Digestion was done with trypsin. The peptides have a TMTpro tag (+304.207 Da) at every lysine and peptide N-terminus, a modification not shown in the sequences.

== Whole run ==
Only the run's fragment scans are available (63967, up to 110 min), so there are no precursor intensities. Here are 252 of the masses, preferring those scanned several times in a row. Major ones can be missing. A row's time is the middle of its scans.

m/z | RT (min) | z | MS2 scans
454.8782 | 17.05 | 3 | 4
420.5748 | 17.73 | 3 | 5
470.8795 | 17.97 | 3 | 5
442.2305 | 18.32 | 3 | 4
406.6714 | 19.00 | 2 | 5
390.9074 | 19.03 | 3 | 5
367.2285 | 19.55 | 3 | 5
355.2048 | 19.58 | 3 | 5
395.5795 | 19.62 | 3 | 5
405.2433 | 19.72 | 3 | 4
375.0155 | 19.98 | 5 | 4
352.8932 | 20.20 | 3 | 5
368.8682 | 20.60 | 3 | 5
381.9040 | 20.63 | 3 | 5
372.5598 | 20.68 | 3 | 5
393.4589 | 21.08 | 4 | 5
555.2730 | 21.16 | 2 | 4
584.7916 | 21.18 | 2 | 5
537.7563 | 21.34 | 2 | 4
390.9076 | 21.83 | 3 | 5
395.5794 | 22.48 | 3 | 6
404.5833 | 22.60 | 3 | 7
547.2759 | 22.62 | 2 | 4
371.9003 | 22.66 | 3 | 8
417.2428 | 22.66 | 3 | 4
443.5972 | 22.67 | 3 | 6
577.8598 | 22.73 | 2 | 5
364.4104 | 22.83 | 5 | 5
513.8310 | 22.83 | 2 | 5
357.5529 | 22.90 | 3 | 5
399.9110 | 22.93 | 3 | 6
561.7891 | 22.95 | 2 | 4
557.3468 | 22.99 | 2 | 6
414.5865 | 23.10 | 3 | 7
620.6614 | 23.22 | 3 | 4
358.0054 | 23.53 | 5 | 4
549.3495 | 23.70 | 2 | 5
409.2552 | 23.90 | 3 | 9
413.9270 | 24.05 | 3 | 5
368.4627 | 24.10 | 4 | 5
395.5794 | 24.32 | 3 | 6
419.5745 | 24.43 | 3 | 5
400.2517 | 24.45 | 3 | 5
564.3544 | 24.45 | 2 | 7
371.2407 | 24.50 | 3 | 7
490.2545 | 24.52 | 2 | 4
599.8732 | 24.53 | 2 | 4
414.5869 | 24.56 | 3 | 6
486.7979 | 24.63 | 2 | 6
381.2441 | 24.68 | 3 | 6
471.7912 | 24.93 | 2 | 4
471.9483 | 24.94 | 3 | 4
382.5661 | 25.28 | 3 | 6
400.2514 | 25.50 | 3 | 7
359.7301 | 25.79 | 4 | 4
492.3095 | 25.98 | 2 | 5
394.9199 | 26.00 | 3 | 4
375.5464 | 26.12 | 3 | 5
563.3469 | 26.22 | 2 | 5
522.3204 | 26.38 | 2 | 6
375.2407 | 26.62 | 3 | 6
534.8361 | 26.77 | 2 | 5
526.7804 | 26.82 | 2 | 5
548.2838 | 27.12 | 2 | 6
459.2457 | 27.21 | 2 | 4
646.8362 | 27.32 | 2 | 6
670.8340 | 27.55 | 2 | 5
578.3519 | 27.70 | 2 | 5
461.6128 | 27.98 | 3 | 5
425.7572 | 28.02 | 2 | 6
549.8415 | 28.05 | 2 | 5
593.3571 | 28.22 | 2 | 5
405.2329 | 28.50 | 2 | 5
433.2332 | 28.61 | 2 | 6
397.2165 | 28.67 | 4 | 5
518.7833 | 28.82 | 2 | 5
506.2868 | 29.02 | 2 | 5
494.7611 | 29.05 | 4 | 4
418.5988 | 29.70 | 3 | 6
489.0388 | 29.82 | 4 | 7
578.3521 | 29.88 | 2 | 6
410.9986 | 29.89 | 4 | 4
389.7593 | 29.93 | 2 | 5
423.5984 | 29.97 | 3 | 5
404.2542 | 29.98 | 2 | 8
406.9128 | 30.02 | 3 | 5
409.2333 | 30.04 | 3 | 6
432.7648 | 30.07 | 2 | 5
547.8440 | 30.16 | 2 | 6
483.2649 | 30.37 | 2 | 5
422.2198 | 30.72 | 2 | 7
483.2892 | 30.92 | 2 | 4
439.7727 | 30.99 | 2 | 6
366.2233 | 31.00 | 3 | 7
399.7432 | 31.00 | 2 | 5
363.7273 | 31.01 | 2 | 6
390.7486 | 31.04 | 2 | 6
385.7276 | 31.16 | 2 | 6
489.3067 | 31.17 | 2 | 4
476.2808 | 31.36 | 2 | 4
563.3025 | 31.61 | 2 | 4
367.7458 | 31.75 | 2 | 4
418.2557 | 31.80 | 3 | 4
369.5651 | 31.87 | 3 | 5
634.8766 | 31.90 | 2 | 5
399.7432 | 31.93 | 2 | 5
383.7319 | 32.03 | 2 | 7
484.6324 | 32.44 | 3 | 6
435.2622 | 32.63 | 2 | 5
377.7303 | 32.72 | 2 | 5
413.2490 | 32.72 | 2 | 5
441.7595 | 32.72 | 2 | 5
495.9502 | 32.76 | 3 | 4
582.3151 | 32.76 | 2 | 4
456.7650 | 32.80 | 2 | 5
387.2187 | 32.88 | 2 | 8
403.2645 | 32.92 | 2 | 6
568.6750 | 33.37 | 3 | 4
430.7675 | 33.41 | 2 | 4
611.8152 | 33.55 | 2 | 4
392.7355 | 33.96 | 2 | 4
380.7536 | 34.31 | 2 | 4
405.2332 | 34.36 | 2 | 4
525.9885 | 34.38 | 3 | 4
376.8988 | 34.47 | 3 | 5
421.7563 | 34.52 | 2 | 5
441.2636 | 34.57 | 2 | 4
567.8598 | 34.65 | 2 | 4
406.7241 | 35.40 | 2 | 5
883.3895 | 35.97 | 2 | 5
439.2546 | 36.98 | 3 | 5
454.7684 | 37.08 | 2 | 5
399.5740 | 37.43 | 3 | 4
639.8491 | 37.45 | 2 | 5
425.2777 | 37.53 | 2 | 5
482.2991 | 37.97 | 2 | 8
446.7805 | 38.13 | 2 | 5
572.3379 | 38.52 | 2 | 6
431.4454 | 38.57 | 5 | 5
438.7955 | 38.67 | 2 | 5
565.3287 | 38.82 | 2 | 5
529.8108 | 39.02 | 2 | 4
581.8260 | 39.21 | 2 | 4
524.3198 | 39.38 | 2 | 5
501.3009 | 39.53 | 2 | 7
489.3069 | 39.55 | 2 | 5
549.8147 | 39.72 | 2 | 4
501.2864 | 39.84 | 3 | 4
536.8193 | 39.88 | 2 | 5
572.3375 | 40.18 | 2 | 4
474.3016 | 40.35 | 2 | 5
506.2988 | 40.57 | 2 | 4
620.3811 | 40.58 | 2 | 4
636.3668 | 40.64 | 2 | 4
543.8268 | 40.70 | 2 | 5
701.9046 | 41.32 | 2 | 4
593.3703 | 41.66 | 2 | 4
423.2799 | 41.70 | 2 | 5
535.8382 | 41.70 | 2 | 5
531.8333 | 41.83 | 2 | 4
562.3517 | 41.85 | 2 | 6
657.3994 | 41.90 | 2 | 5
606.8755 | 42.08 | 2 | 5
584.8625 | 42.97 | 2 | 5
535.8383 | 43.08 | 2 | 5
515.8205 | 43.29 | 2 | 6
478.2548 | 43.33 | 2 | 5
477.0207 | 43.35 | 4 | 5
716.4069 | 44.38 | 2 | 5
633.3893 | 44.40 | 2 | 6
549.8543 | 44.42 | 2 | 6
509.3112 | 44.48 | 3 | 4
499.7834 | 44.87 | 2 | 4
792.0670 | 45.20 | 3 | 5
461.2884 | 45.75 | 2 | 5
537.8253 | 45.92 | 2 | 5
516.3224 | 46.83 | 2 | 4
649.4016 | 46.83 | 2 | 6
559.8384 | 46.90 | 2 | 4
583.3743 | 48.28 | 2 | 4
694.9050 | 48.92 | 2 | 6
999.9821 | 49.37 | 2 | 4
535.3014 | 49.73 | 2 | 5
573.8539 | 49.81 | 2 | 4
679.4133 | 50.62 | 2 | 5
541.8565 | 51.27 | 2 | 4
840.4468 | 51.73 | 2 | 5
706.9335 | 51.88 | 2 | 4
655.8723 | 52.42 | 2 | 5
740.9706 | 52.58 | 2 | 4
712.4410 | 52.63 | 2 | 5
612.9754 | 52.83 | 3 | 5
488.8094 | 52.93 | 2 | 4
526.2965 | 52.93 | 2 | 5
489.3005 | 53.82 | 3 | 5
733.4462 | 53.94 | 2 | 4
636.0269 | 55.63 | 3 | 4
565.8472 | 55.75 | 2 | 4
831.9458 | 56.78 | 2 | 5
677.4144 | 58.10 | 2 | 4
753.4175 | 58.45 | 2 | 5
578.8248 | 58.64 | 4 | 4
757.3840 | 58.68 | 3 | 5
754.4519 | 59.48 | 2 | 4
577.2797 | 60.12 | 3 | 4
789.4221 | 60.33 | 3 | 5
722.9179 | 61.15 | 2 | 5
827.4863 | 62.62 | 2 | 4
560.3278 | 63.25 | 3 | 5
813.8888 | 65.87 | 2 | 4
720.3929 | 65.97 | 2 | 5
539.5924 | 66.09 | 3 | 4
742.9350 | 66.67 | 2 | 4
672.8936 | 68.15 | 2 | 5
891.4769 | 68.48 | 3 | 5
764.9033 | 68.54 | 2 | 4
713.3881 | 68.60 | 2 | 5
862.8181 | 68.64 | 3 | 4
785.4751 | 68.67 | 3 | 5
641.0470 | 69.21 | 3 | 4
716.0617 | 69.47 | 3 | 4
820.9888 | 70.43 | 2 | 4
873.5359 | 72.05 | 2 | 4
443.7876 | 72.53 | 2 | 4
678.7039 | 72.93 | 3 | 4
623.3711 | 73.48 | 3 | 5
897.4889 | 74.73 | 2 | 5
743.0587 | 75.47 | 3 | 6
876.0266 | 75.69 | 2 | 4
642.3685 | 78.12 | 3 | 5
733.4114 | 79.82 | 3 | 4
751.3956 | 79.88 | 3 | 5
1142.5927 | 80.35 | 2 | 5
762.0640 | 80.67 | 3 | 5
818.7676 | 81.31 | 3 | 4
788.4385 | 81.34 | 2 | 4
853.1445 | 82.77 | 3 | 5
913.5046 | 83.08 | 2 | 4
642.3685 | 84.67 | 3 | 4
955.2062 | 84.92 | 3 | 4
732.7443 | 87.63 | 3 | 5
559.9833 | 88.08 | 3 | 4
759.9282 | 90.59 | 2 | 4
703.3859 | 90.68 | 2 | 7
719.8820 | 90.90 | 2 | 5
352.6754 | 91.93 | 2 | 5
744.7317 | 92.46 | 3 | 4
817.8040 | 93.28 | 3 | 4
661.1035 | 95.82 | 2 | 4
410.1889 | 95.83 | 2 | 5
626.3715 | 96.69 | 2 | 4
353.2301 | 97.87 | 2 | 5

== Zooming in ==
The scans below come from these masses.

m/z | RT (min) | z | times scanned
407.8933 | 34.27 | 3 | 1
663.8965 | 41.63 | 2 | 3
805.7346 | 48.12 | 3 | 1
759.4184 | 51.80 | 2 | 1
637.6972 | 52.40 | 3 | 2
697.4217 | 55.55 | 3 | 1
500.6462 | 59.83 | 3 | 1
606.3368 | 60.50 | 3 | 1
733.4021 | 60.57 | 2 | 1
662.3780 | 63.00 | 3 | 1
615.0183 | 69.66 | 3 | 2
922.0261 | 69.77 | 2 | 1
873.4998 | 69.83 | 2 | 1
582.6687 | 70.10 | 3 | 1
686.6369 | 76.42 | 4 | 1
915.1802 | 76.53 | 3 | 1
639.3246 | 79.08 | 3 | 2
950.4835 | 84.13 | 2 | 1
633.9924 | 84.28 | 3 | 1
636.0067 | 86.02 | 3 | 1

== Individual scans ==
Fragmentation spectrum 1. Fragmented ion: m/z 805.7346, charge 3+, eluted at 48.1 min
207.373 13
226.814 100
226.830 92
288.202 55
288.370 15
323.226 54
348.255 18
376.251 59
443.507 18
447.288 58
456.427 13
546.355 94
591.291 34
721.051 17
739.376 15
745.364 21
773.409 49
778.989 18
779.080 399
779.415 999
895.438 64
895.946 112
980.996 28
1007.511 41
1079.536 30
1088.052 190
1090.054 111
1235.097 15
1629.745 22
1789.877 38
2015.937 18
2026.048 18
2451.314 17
First choice: no reliable match

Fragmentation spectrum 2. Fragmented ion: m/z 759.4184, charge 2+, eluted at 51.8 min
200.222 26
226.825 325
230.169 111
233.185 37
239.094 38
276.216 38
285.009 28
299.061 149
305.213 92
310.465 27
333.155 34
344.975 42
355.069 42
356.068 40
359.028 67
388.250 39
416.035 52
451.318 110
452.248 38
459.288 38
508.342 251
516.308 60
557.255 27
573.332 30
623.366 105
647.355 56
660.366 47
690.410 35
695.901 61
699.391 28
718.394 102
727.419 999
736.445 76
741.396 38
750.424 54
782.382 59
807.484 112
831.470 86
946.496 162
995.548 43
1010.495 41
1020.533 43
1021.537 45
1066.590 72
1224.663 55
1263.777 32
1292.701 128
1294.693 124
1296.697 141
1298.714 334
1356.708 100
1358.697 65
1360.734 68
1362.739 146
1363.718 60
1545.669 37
First choice: M(ox)AGMAIDGK
Confidence: 0.99
Annotation: cleaved tag 305.213 | y1 451.318 | b1 452.248 | b2-64 459.288 | y2 508.342 | b3-64 516.308 | y3 623.366 | parent-64^2+ 727.419 | y4 736.445 | b5 782.382 | y5 807.484 | b6-64 831.470 | b7-64 946.496 | y7 995.548 | b7 1010.495 | y8 1066.590

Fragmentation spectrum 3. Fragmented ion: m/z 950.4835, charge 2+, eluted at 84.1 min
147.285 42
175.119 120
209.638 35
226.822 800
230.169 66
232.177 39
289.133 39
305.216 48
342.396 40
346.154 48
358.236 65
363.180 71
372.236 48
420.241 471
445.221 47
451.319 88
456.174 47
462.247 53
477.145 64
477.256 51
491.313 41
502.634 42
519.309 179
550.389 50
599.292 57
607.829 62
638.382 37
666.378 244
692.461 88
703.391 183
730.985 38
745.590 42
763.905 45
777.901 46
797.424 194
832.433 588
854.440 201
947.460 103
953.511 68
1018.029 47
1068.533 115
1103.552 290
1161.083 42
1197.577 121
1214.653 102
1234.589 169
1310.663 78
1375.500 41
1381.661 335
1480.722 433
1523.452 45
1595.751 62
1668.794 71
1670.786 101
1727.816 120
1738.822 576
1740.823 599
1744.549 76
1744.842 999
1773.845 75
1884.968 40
First choice: DVFMGVDELQVGMR
Confidence: 0.99
Annotation: y1 175.119 | y2-17 289.133 | cleaved tag 305.216 | y3-17 346.154 | y3 363.180 | b1 420.241 | y4-17 445.221 | y4 462.247 | a2 491.313 | b2 519.309 | a3 638.382 | b3 666.378 | y6 703.391 | b4 797.424 | y7 832.433 | b5 854.440 | y8 947.460 | b6 953.511 | b7 1068.533 | y10 1103.552 | b8 1197.577 | y11 1234.589 | b9 1310.663 | y12 1381.661 | y13 1480.722

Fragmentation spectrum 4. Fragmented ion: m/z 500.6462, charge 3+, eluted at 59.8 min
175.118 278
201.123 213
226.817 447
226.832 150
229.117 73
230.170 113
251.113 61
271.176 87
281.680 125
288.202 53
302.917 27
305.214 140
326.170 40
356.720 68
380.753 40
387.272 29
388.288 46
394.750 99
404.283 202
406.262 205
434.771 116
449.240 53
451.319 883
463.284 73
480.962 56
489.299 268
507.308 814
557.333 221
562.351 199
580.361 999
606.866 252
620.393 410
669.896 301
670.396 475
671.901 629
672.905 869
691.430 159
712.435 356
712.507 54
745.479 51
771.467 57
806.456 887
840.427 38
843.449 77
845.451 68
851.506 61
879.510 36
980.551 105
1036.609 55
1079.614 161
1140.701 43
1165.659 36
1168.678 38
First choice: VVERPDLVLR
Confidence: 0.99
Annotation: y1 175.118 | y2-17 271.176 | y2 288.202 | cleaved tag 305.214 | y6^2+ 356.720 | y3 387.272 | b4^2+ 394.750 | b1 404.283 | y7^2+ 434.771 | b7^2+ 557.333 | b8^2+ 606.866 | y6 712.435 | b4-17 771.467 | y7-17 851.506 | y8-17 980.551 | y9-17 1079.614
Likely co-fragmented peptide: TTIADIEK [z=3] - y1 451.319 | b2 507.308 | y2 580.361 | b3 620.393 | b4 691.430 | b5 806.456 | y5 879.510

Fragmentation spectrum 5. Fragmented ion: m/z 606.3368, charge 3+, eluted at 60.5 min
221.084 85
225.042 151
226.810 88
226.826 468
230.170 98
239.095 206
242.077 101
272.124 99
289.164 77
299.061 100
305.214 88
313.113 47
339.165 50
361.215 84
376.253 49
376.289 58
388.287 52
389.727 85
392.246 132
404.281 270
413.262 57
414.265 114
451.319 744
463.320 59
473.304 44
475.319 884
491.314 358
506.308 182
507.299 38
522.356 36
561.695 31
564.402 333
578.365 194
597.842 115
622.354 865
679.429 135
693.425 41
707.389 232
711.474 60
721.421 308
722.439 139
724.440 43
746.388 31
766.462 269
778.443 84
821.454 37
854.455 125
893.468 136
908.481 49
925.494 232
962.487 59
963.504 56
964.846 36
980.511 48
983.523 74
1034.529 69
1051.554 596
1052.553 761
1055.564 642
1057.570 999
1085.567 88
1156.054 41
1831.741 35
First choice: SVMVGDSASDLK
Confidence: 0.99
Annotation: internal VGD 272.124 | cleaved tag 305.214 | b1 392.246 | y1 451.319 | a2 463.320 | b2-18 473.304 | b2 491.314 | y2 564.402 | b3 622.354 | y3 679.429 | a4 693.425 | b4 721.421 | y4 766.462 | b5 778.443 | b6 893.468 | b7-18 962.487
Likely co-fragmented peptide: SVSEFALR [z=2] - y4 506.308 | b4 707.389 | y7 821.454 | b5 854.455 | b6 925.494

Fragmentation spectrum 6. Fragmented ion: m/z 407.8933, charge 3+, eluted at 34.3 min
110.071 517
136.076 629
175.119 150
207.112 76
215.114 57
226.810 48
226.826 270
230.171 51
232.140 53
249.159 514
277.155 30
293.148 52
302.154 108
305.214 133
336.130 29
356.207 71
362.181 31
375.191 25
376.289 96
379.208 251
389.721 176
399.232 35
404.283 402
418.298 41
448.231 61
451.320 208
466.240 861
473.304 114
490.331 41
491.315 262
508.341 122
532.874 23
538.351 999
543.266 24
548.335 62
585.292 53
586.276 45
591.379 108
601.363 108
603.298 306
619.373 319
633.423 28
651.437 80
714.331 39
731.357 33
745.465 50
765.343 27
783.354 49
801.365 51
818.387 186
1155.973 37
First choice: VSQHSFGR
Confidence: 0.99
Annotation: imm H 110.071 | y1 175.119 | y2-17 215.114 | y2 232.140 | y5-18^2+ 293.148 | y5^2+ 302.154 | cleaved tag 305.214 | y3-17 362.181 | a1 376.289 | y3 379.208 | b1 404.283 | y4-18 448.231 | y4 466.240 | b2-18 473.304 | b2 491.315 | y5-18 585.292 | y5-17 586.276 | a3 591.379 | b3-18 601.363 | y5 603.298 | b3 619.373 | y6-17 714.331 | y6 731.357 | y7-17 801.365 | y7 818.387

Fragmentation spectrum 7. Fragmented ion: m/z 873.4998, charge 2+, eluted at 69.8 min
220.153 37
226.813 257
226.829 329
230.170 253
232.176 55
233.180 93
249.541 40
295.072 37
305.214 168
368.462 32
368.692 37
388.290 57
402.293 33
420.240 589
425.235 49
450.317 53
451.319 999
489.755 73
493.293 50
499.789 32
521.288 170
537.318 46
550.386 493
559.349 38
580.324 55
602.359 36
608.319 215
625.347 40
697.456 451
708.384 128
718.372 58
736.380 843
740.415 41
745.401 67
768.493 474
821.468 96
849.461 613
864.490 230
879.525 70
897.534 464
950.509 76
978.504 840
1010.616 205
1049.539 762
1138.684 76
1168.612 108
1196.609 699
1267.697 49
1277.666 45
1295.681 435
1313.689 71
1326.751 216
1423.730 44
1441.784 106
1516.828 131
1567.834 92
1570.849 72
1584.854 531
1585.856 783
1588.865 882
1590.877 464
First choice: DTSQIEAFVK
Confidence: 0.99
Annotation: cleaved tag 305.214 | b1 420.240 | y1 451.319 | a2 493.293 | b2 521.288 | y2 550.386 | a3 580.324 | b3 608.319 | y3 697.456 | a4 708.384 | b4-18 718.372 | b4 736.380 | y4 768.493 | a5 821.468 | b5 849.461 | parent-18^2+ 864.490 | y5-18 879.525 | y5 897.534 | a6 950.509 | b6 978.504 | y6 1010.616 | b7 1049.539 | y7 1138.684 | a8 1168.612 | b8 1196.609 | b9-18 1277.666 | b9 1295.681 | y9 1326.751

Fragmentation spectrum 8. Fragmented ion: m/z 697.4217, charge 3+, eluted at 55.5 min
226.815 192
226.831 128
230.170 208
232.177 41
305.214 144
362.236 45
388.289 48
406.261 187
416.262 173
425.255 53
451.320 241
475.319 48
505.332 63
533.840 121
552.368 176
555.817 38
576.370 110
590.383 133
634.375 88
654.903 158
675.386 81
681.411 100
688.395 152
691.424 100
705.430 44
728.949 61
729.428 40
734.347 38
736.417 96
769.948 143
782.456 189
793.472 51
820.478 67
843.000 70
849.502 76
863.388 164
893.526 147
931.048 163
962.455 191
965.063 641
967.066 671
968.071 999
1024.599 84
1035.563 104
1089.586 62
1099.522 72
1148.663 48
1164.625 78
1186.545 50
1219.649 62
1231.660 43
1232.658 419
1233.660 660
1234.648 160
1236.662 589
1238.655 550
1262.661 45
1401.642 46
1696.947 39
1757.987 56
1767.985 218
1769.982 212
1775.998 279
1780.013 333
First choice: TVEKLETETK
Confidence: 0.99
Annotation: cleaved tag 305.214 | b1 406.261 | y1 451.320 | b2 505.332 | b4^2+ 533.840 | y2 552.368 | b5^2+ 590.383 | b3 634.375 | b6^2+ 654.903 | y3 681.411 | parent-18^3+ 691.424 | b7^2+ 705.430 | y7^2+ 728.949 | b8^2+ 769.948 | y4 782.456 | y8^2+ 793.472 | b9^2+ 820.478 | y9^2+ 843.000 | y6 1024.599
Likely co-fragmented peptide: TASTALEGIAR [z=2] - y4 416.262 | y7 729.428 | b5 736.417 | b6 849.502 | b8 1035.563

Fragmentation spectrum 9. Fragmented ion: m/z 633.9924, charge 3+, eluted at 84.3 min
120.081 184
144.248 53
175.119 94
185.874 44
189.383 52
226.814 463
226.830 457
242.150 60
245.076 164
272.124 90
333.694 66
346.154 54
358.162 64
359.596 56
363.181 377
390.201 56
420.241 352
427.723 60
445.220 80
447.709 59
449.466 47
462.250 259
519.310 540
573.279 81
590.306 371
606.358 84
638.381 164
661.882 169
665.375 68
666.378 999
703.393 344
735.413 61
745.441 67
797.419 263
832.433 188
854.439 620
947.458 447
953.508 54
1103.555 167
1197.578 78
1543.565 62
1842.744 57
Same neutral mass as scan 3, in a different charge state and at about the same time. Recurring here: scan 3's b8, y1, y3, y4, y6, y7, y8 and y10.
First choice: DVFMGVDELQVGMR
Confidence: 0.99
Annotation: imm F 120.081 | y1 175.119 | internal LQ 242.150 | internal DE 245.076 | internal GVD 272.124 | y3-17 346.154 | internal DEL 358.162 | y3 363.181 | b1 420.241 | y4-17 445.220 | y4 462.250 | b2 519.310 | y5-17 573.279 | y5 590.306 | a3 638.381 | b3 666.378 | y6 703.393 | b4 797.419 | y7 832.433 | b5 854.439 | y8 947.458 | b6 953.508 | y10 1103.555 | b8 1197.578

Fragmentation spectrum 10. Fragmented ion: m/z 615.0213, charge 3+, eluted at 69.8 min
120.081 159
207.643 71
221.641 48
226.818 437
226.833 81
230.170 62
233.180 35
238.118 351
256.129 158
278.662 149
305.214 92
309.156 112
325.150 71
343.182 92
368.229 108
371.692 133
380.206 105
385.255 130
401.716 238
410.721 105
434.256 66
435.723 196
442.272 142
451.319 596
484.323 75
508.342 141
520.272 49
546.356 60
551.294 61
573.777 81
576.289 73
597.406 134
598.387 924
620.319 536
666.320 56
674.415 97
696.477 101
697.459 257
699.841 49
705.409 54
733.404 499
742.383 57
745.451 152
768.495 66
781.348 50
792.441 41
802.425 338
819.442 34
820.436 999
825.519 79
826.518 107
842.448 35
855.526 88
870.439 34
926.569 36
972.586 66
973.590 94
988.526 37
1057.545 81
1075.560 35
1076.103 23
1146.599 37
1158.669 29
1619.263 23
First choice: EGEISPASAVFK
Confidence: 0.99
Annotation: imm F 120.081 | internal SPA-18 238.118 | internal SPA 256.129 | cleaved tag 305.214 | b1 434.256 | y1 451.319 | y2 598.387 | b3 620.319 | y3 697.459 | y11^2+ 705.409 | b4 733.404 | y4 768.495 | a5 792.441 | b5-18 802.425 | b5 820.436 | y5 855.526 | y6 926.569 | b7 988.526 | b8-18 1057.545 | b8 1075.560 | b9 1146.599

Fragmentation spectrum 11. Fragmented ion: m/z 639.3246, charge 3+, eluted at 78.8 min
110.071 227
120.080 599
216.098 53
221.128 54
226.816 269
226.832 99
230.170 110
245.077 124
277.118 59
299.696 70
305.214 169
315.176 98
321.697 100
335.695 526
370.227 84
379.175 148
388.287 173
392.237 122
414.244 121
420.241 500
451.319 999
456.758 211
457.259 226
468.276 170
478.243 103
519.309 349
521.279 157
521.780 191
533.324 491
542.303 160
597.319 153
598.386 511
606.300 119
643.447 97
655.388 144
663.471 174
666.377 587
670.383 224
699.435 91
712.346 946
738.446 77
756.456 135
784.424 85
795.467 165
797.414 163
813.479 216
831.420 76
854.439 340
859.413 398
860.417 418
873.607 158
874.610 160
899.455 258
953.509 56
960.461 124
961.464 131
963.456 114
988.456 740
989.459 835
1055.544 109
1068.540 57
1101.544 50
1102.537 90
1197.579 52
Against scan 9, the neutral mass is about 16.00 Da heavier. The peaks in common include that scan's b1, b2, b3, b4, b5, b6 and b8. Shifted by that mass: scan 9's y3 to 379.175, y4 to 478.243, y5 to 606.300, y8 to 963.456.
First choice: DVFMGVDELQVGM(ox)R
Confidence: 0.99
Annotation: imm F 120.080 | cleaved tag 305.214 | y3-64 315.176 | y3 379.175 | y4-64 414.244 | b1 420.241 | y4 478.243 | b2 519.309 | y5-64 542.303 | y5 606.300 | y6-64 655.388 | b3 666.377 | b4 797.414 | b5 854.439 | y8-64 899.455 | b6 953.509 | y8 963.456 | y10-64 1055.544 | b7 1068.540 | y10-18 1101.544 | b8 1197.579
Likely co-fragmented peptide: YEDFELGGTFK [z=3] - y1 451.319 | b2 597.319 | y2 598.386 | y3 699.435 | b3 712.346 | y4 756.456 | y5 813.479 | b4 859.413 | b5 988.456

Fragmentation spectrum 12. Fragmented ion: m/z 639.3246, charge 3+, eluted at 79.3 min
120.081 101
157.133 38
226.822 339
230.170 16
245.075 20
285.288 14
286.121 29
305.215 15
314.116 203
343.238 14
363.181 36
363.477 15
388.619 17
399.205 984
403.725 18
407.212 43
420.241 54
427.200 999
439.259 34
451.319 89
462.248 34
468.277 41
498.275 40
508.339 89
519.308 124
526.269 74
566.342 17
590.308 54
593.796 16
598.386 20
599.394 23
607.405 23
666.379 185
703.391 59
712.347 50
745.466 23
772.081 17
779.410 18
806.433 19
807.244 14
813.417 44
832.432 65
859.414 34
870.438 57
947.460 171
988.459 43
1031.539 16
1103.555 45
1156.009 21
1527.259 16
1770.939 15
Same precursor as scan 11. A modification may sit on another residue here, which would move the fragments between the two sites. The peaks in common include scan 11's b1, b2 and b3.
First choice: DVFM(ox)GVDELQVGMR
Confidence: 0.99
Annotation: imm F 120.081 | cleaved tag 305.215 | y3 363.181 | b1 420.241 | y4 462.248 | b2 519.308 | y5 590.308 | b3 666.379 | y6 703.391 | b5-64 806.433 | b4 813.417 | y7 832.432 | b5 870.438 | y8 947.460 | y10 1103.555

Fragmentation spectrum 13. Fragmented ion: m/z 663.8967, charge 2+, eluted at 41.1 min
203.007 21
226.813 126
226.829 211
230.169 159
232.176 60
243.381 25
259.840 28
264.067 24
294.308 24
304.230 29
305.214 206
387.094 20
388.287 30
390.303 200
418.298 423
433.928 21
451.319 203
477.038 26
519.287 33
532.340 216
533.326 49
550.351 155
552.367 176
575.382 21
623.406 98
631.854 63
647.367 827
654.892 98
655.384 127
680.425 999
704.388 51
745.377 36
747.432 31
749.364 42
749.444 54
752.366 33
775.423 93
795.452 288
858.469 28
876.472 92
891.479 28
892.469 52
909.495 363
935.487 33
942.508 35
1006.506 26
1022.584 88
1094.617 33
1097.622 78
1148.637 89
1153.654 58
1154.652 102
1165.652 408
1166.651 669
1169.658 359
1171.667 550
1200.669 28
First choice: INN(deam)GATK
Confidence: 0.50
Alternatives: LNN(deam)GATK 0.50
The I/L forms fit the peaks equally well.
Annotation under the best match: cleaved tag 305.214 | a1 390.303 | b1 418.298 | y1 451.319 | b2 532.340 | y2 552.367 | y3 623.406 | b3 647.367 | parent-18^2+ 654.892 | parent-17^2+ 655.384 | y4 680.425 | b4 704.388 | a5 747.432 | b5 775.423 | y5 795.452 | b6-18 858.469 | b6 876.472 | y6-18 891.479 | y6-17 892.469 | y6 909.495

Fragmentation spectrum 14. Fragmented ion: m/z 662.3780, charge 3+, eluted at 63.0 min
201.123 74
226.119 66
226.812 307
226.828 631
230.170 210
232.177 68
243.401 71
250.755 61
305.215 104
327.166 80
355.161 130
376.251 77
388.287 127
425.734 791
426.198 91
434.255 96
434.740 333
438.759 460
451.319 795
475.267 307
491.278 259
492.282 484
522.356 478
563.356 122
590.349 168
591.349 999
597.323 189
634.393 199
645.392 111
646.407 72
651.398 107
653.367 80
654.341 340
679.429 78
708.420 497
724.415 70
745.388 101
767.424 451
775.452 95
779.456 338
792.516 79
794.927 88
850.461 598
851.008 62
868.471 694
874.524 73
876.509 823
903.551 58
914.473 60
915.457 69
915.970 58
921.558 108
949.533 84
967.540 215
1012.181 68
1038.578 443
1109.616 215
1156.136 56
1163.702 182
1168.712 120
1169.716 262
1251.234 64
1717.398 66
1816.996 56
First choice: EYGLTVAAPAGEAK
Confidence: 0.99
Annotation: internal TV 201.123 | internal PAG 226.119 | cleaved tag 305.215 | internal PAGE 355.161 | internal PAGEA 426.198 | b1 434.255 | y6^2+ 438.759 | y1 451.319 | y2 522.356 | b2 597.323 | y3 651.398 | b3 654.341 | y4 708.420 | b4 767.424 | y5 779.456 | b5-18 850.461 | b5 868.471 | y6 876.509 | b6-18 949.533 | b6 967.540 | b7 1038.578 | b8 1109.616

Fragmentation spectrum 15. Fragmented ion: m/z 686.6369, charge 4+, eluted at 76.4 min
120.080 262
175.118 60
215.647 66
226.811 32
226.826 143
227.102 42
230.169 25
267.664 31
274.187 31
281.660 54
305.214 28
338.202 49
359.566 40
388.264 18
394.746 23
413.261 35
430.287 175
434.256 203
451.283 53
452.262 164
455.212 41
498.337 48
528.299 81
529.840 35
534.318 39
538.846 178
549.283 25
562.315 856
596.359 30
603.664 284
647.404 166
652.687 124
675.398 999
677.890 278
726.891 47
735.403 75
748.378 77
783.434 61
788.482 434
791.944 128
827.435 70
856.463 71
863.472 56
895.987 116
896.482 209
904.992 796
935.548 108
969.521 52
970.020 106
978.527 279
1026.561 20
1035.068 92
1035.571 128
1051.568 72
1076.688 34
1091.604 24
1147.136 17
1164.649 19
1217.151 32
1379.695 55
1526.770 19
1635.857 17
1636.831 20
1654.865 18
First choice: EQIIFPEIDYDKVDRVR
Confidence: 0.99
Annotation: imm F 120.080 | y1 175.118 | y3^2+ 215.647 | internal PE 227.102 | y2 274.187 | cleaved tag 305.214 | y6^3+ 359.566 | y3-17 413.261 | y3 430.287 | b1 434.256 | y8^3+ 452.262 | internal PEID 455.212 | y10^3+ 528.299 | y6-18^2+ 529.840 | a2 534.318 | y6^2+ 538.846 | b2 562.315 | y7^2+ 596.359 | y12^3+ 603.664 | a3 647.404 | y13^3+ 652.687 | b3 675.398 | y8^2+ 677.890 | y9-17^2+ 726.891 | y9^2+ 735.403 | y10-17^2+ 783.434 | b4 788.482 | y10^2+ 791.944 | y11^2+ 856.463 | y12-18^2+ 895.987 | y12-17^2+ 896.482 | y12^2+ 904.992 | b5 935.548 | y13-18^2+ 969.521 | y13-17^2+ 970.020 | y13^2+ 978.527 | y14-17^2+ 1026.561 | y14^2+ 1035.068 | y14^2+ M+1 1035.571 | y6 1076.688 | y15^2+ 1091.604 | y16-17^2+ 1147.136
Likely co-fragmented peptide: EDAQFITWEHPLIR [z=3] - y4 498.337 | b2 549.283 | b4 748.378 | y8 1051.568 | y9 1164.649

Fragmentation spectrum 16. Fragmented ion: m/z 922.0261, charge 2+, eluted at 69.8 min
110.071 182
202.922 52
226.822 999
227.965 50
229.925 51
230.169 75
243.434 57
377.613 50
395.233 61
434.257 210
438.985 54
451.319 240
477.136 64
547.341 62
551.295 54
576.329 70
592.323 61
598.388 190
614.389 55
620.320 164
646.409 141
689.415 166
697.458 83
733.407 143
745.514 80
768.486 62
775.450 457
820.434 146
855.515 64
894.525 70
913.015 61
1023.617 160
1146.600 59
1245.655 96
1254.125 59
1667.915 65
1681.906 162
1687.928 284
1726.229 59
The same neutral mass as scan 10, at another charge and at about the same time. Shared peaks include that scan's b4, b5, b9, y1, y2, y3, y4 and y5.
First choice: EGEISPASAVFK
Confidence: 0.99
Annotation: b1 434.257 | y1 451.319 | a3 592.323 | y2 598.388 | b3 620.320 | y3 697.458 | b4 733.407 | y4 768.486 | b5 820.434 | y5 855.515 | parent-18^2+ 913.015 | y7 1023.617 | b9 1146.600 | b10 1245.655

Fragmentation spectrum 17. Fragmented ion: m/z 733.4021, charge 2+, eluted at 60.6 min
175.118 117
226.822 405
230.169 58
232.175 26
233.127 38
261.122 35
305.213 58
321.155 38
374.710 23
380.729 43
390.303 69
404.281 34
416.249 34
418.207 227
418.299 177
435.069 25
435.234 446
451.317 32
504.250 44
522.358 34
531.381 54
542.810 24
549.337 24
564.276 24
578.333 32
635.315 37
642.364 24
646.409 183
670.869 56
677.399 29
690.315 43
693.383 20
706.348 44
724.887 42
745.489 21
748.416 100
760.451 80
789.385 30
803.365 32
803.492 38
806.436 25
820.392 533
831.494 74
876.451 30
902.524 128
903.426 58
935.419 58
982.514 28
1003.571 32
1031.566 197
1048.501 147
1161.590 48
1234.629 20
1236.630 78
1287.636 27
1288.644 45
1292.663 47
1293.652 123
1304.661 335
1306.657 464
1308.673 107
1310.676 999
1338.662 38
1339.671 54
First choice: LLDNAAEPYR
Confidence: 0.99
Annotation: y1 175.118 | internal PY-28 233.127 | internal PY 261.122 | cleaved tag 305.213 | y2-17 321.155 | a1 390.303 | y3-17 418.207 | b1 418.299 | y3 435.234 | b2 531.381 | y4 564.276 | y5 635.315 | b3 646.409 | y6 706.348 | parent-17^2+ 724.887 | b4 760.451 | y7-17 803.365 | a5 803.492 | y7 820.392 | b5 831.494 | b6 902.524 | y8 935.419 | a7 1003.571 | b7 1031.566 | y9 1048.501
Likely co-fragmented peptide: M(ox)IQEQTMLNVADNSGAR [z=3] - y5 504.250 | y7 690.315 | y8 789.385 | y9 903.426

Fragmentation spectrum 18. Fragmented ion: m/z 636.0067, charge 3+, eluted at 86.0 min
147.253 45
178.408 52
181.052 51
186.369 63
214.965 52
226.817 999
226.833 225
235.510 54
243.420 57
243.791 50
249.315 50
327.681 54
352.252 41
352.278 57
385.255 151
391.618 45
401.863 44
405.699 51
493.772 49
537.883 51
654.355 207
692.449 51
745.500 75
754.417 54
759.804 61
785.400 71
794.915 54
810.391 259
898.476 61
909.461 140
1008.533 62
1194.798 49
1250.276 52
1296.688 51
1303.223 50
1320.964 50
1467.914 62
First choice: GDFADVVLMPGDPLR
Confidence: 0.90
Annotation: y6^2+ 327.681 | y3 385.255 | y6 654.355 | y7 785.400 | b5 810.391 | y8 898.476 | b6 909.461 | b7 1008.533

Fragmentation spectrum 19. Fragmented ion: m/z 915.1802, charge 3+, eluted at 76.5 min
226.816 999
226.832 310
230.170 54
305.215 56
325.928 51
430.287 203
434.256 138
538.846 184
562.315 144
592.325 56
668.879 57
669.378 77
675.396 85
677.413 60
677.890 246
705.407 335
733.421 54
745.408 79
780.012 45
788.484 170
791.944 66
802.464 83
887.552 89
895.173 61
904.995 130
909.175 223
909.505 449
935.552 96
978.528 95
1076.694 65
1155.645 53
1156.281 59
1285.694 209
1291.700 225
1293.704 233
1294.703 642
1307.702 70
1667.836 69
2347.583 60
The same neutral mass as scan 15, in a different charge state and at about the same time. Shared peaks include that scan's b5, y3, y6, y6^2+, y8^2+, y10^2+, y12^2+ and y13^2+.
First choice: EQIIFPEIDYDKVDRVR
Confidence: 0.99
Annotation: cleaved tag 305.215 | y3 430.287 | b1 434.256 | y6^2+ 538.846 | b2 562.315 | y8-18^2+ 668.879 | y8-17^2+ 669.378 | b3 675.396 | y8^2+ 677.890 | b4 788.484 | y10^2+ 791.944 | y12^2+ 904.995 | parent-18^3+ 909.175 | parent-17^3+ 909.505 | b5 935.552 | y13^2+ 978.528 | y6 1076.694 | y16^2+ 1155.645 | b11 1667.836

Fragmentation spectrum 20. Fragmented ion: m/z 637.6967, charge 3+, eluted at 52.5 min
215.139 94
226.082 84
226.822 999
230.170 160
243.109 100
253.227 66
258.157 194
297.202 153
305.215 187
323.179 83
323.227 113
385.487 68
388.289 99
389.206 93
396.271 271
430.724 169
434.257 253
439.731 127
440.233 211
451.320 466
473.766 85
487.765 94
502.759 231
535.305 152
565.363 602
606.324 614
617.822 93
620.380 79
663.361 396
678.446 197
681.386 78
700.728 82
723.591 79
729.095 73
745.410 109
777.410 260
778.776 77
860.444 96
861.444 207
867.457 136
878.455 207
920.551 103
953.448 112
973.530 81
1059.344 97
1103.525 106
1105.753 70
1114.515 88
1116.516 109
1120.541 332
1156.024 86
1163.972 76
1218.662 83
First choice: ETQNTLNQLNK
Confidence: 0.99
Annotation: cleaved tag 305.215 | b1 434.257 | y1 451.320 | b2 535.305 | y2 565.363 | b3 663.361 | y3 678.446 | b4 777.410 | b5-18 860.444 | b5 878.455 | y5 920.551 | b6-18 973.530

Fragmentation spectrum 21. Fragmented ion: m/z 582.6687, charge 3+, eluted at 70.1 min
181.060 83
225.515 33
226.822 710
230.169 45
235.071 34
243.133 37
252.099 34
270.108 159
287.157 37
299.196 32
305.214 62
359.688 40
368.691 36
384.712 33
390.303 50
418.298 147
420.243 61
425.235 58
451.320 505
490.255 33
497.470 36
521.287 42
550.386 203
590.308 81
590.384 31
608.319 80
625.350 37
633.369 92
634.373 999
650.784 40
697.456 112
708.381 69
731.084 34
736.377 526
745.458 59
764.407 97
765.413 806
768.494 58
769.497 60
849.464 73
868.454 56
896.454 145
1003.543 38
Same neutral mass as scan 7, at another charge and at about the same time. Shared peaks include scan 7's b2, b3, b4, b5, y1, y2, y3 and y4.
First choice: DTSQIEAFVK
Confidence: 0.99
Annotation: cleaved tag 305.214 | b1 420.243 | y1 451.320 | b2 521.287 | y2 550.386 | b3-18 590.308 | b3 608.319 | y3 697.456 | a4 708.381 | b4 736.377 | y4 768.494 | b5 849.464

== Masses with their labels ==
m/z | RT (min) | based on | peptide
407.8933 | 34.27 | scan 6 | VSQHSFGR
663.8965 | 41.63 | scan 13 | INN(deam)GATK (I or L uncertain)
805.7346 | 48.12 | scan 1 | unknown
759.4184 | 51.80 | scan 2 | M(ox)AGMAIDGK
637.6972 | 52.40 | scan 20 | ETQNTLNQLNK
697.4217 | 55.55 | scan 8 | TVEKLETETK
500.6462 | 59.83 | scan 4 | VVERPDLVLR
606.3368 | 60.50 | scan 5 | SVMVGDSASDLK
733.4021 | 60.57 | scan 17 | LLDNAAEPYR
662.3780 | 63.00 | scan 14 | EYGLTVAAPAGEAK
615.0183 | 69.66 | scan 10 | EGEISPASAVFK
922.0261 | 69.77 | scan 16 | EGEISPASAVFK
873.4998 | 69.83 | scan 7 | DTSQIEAFVK
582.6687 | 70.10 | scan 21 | DTSQIEAFVK
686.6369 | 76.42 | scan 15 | EQIIFPEIDYDKVDRVR
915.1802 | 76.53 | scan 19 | EQIIFPEIDYDKVDRVR
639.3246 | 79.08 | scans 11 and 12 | DVFM(ox)GVDELQVGMR
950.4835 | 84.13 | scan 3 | DVFMGVDELQVGMR
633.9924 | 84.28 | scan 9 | DVFMGVDELQVGMR
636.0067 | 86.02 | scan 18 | GDFADVVLMPGDPLR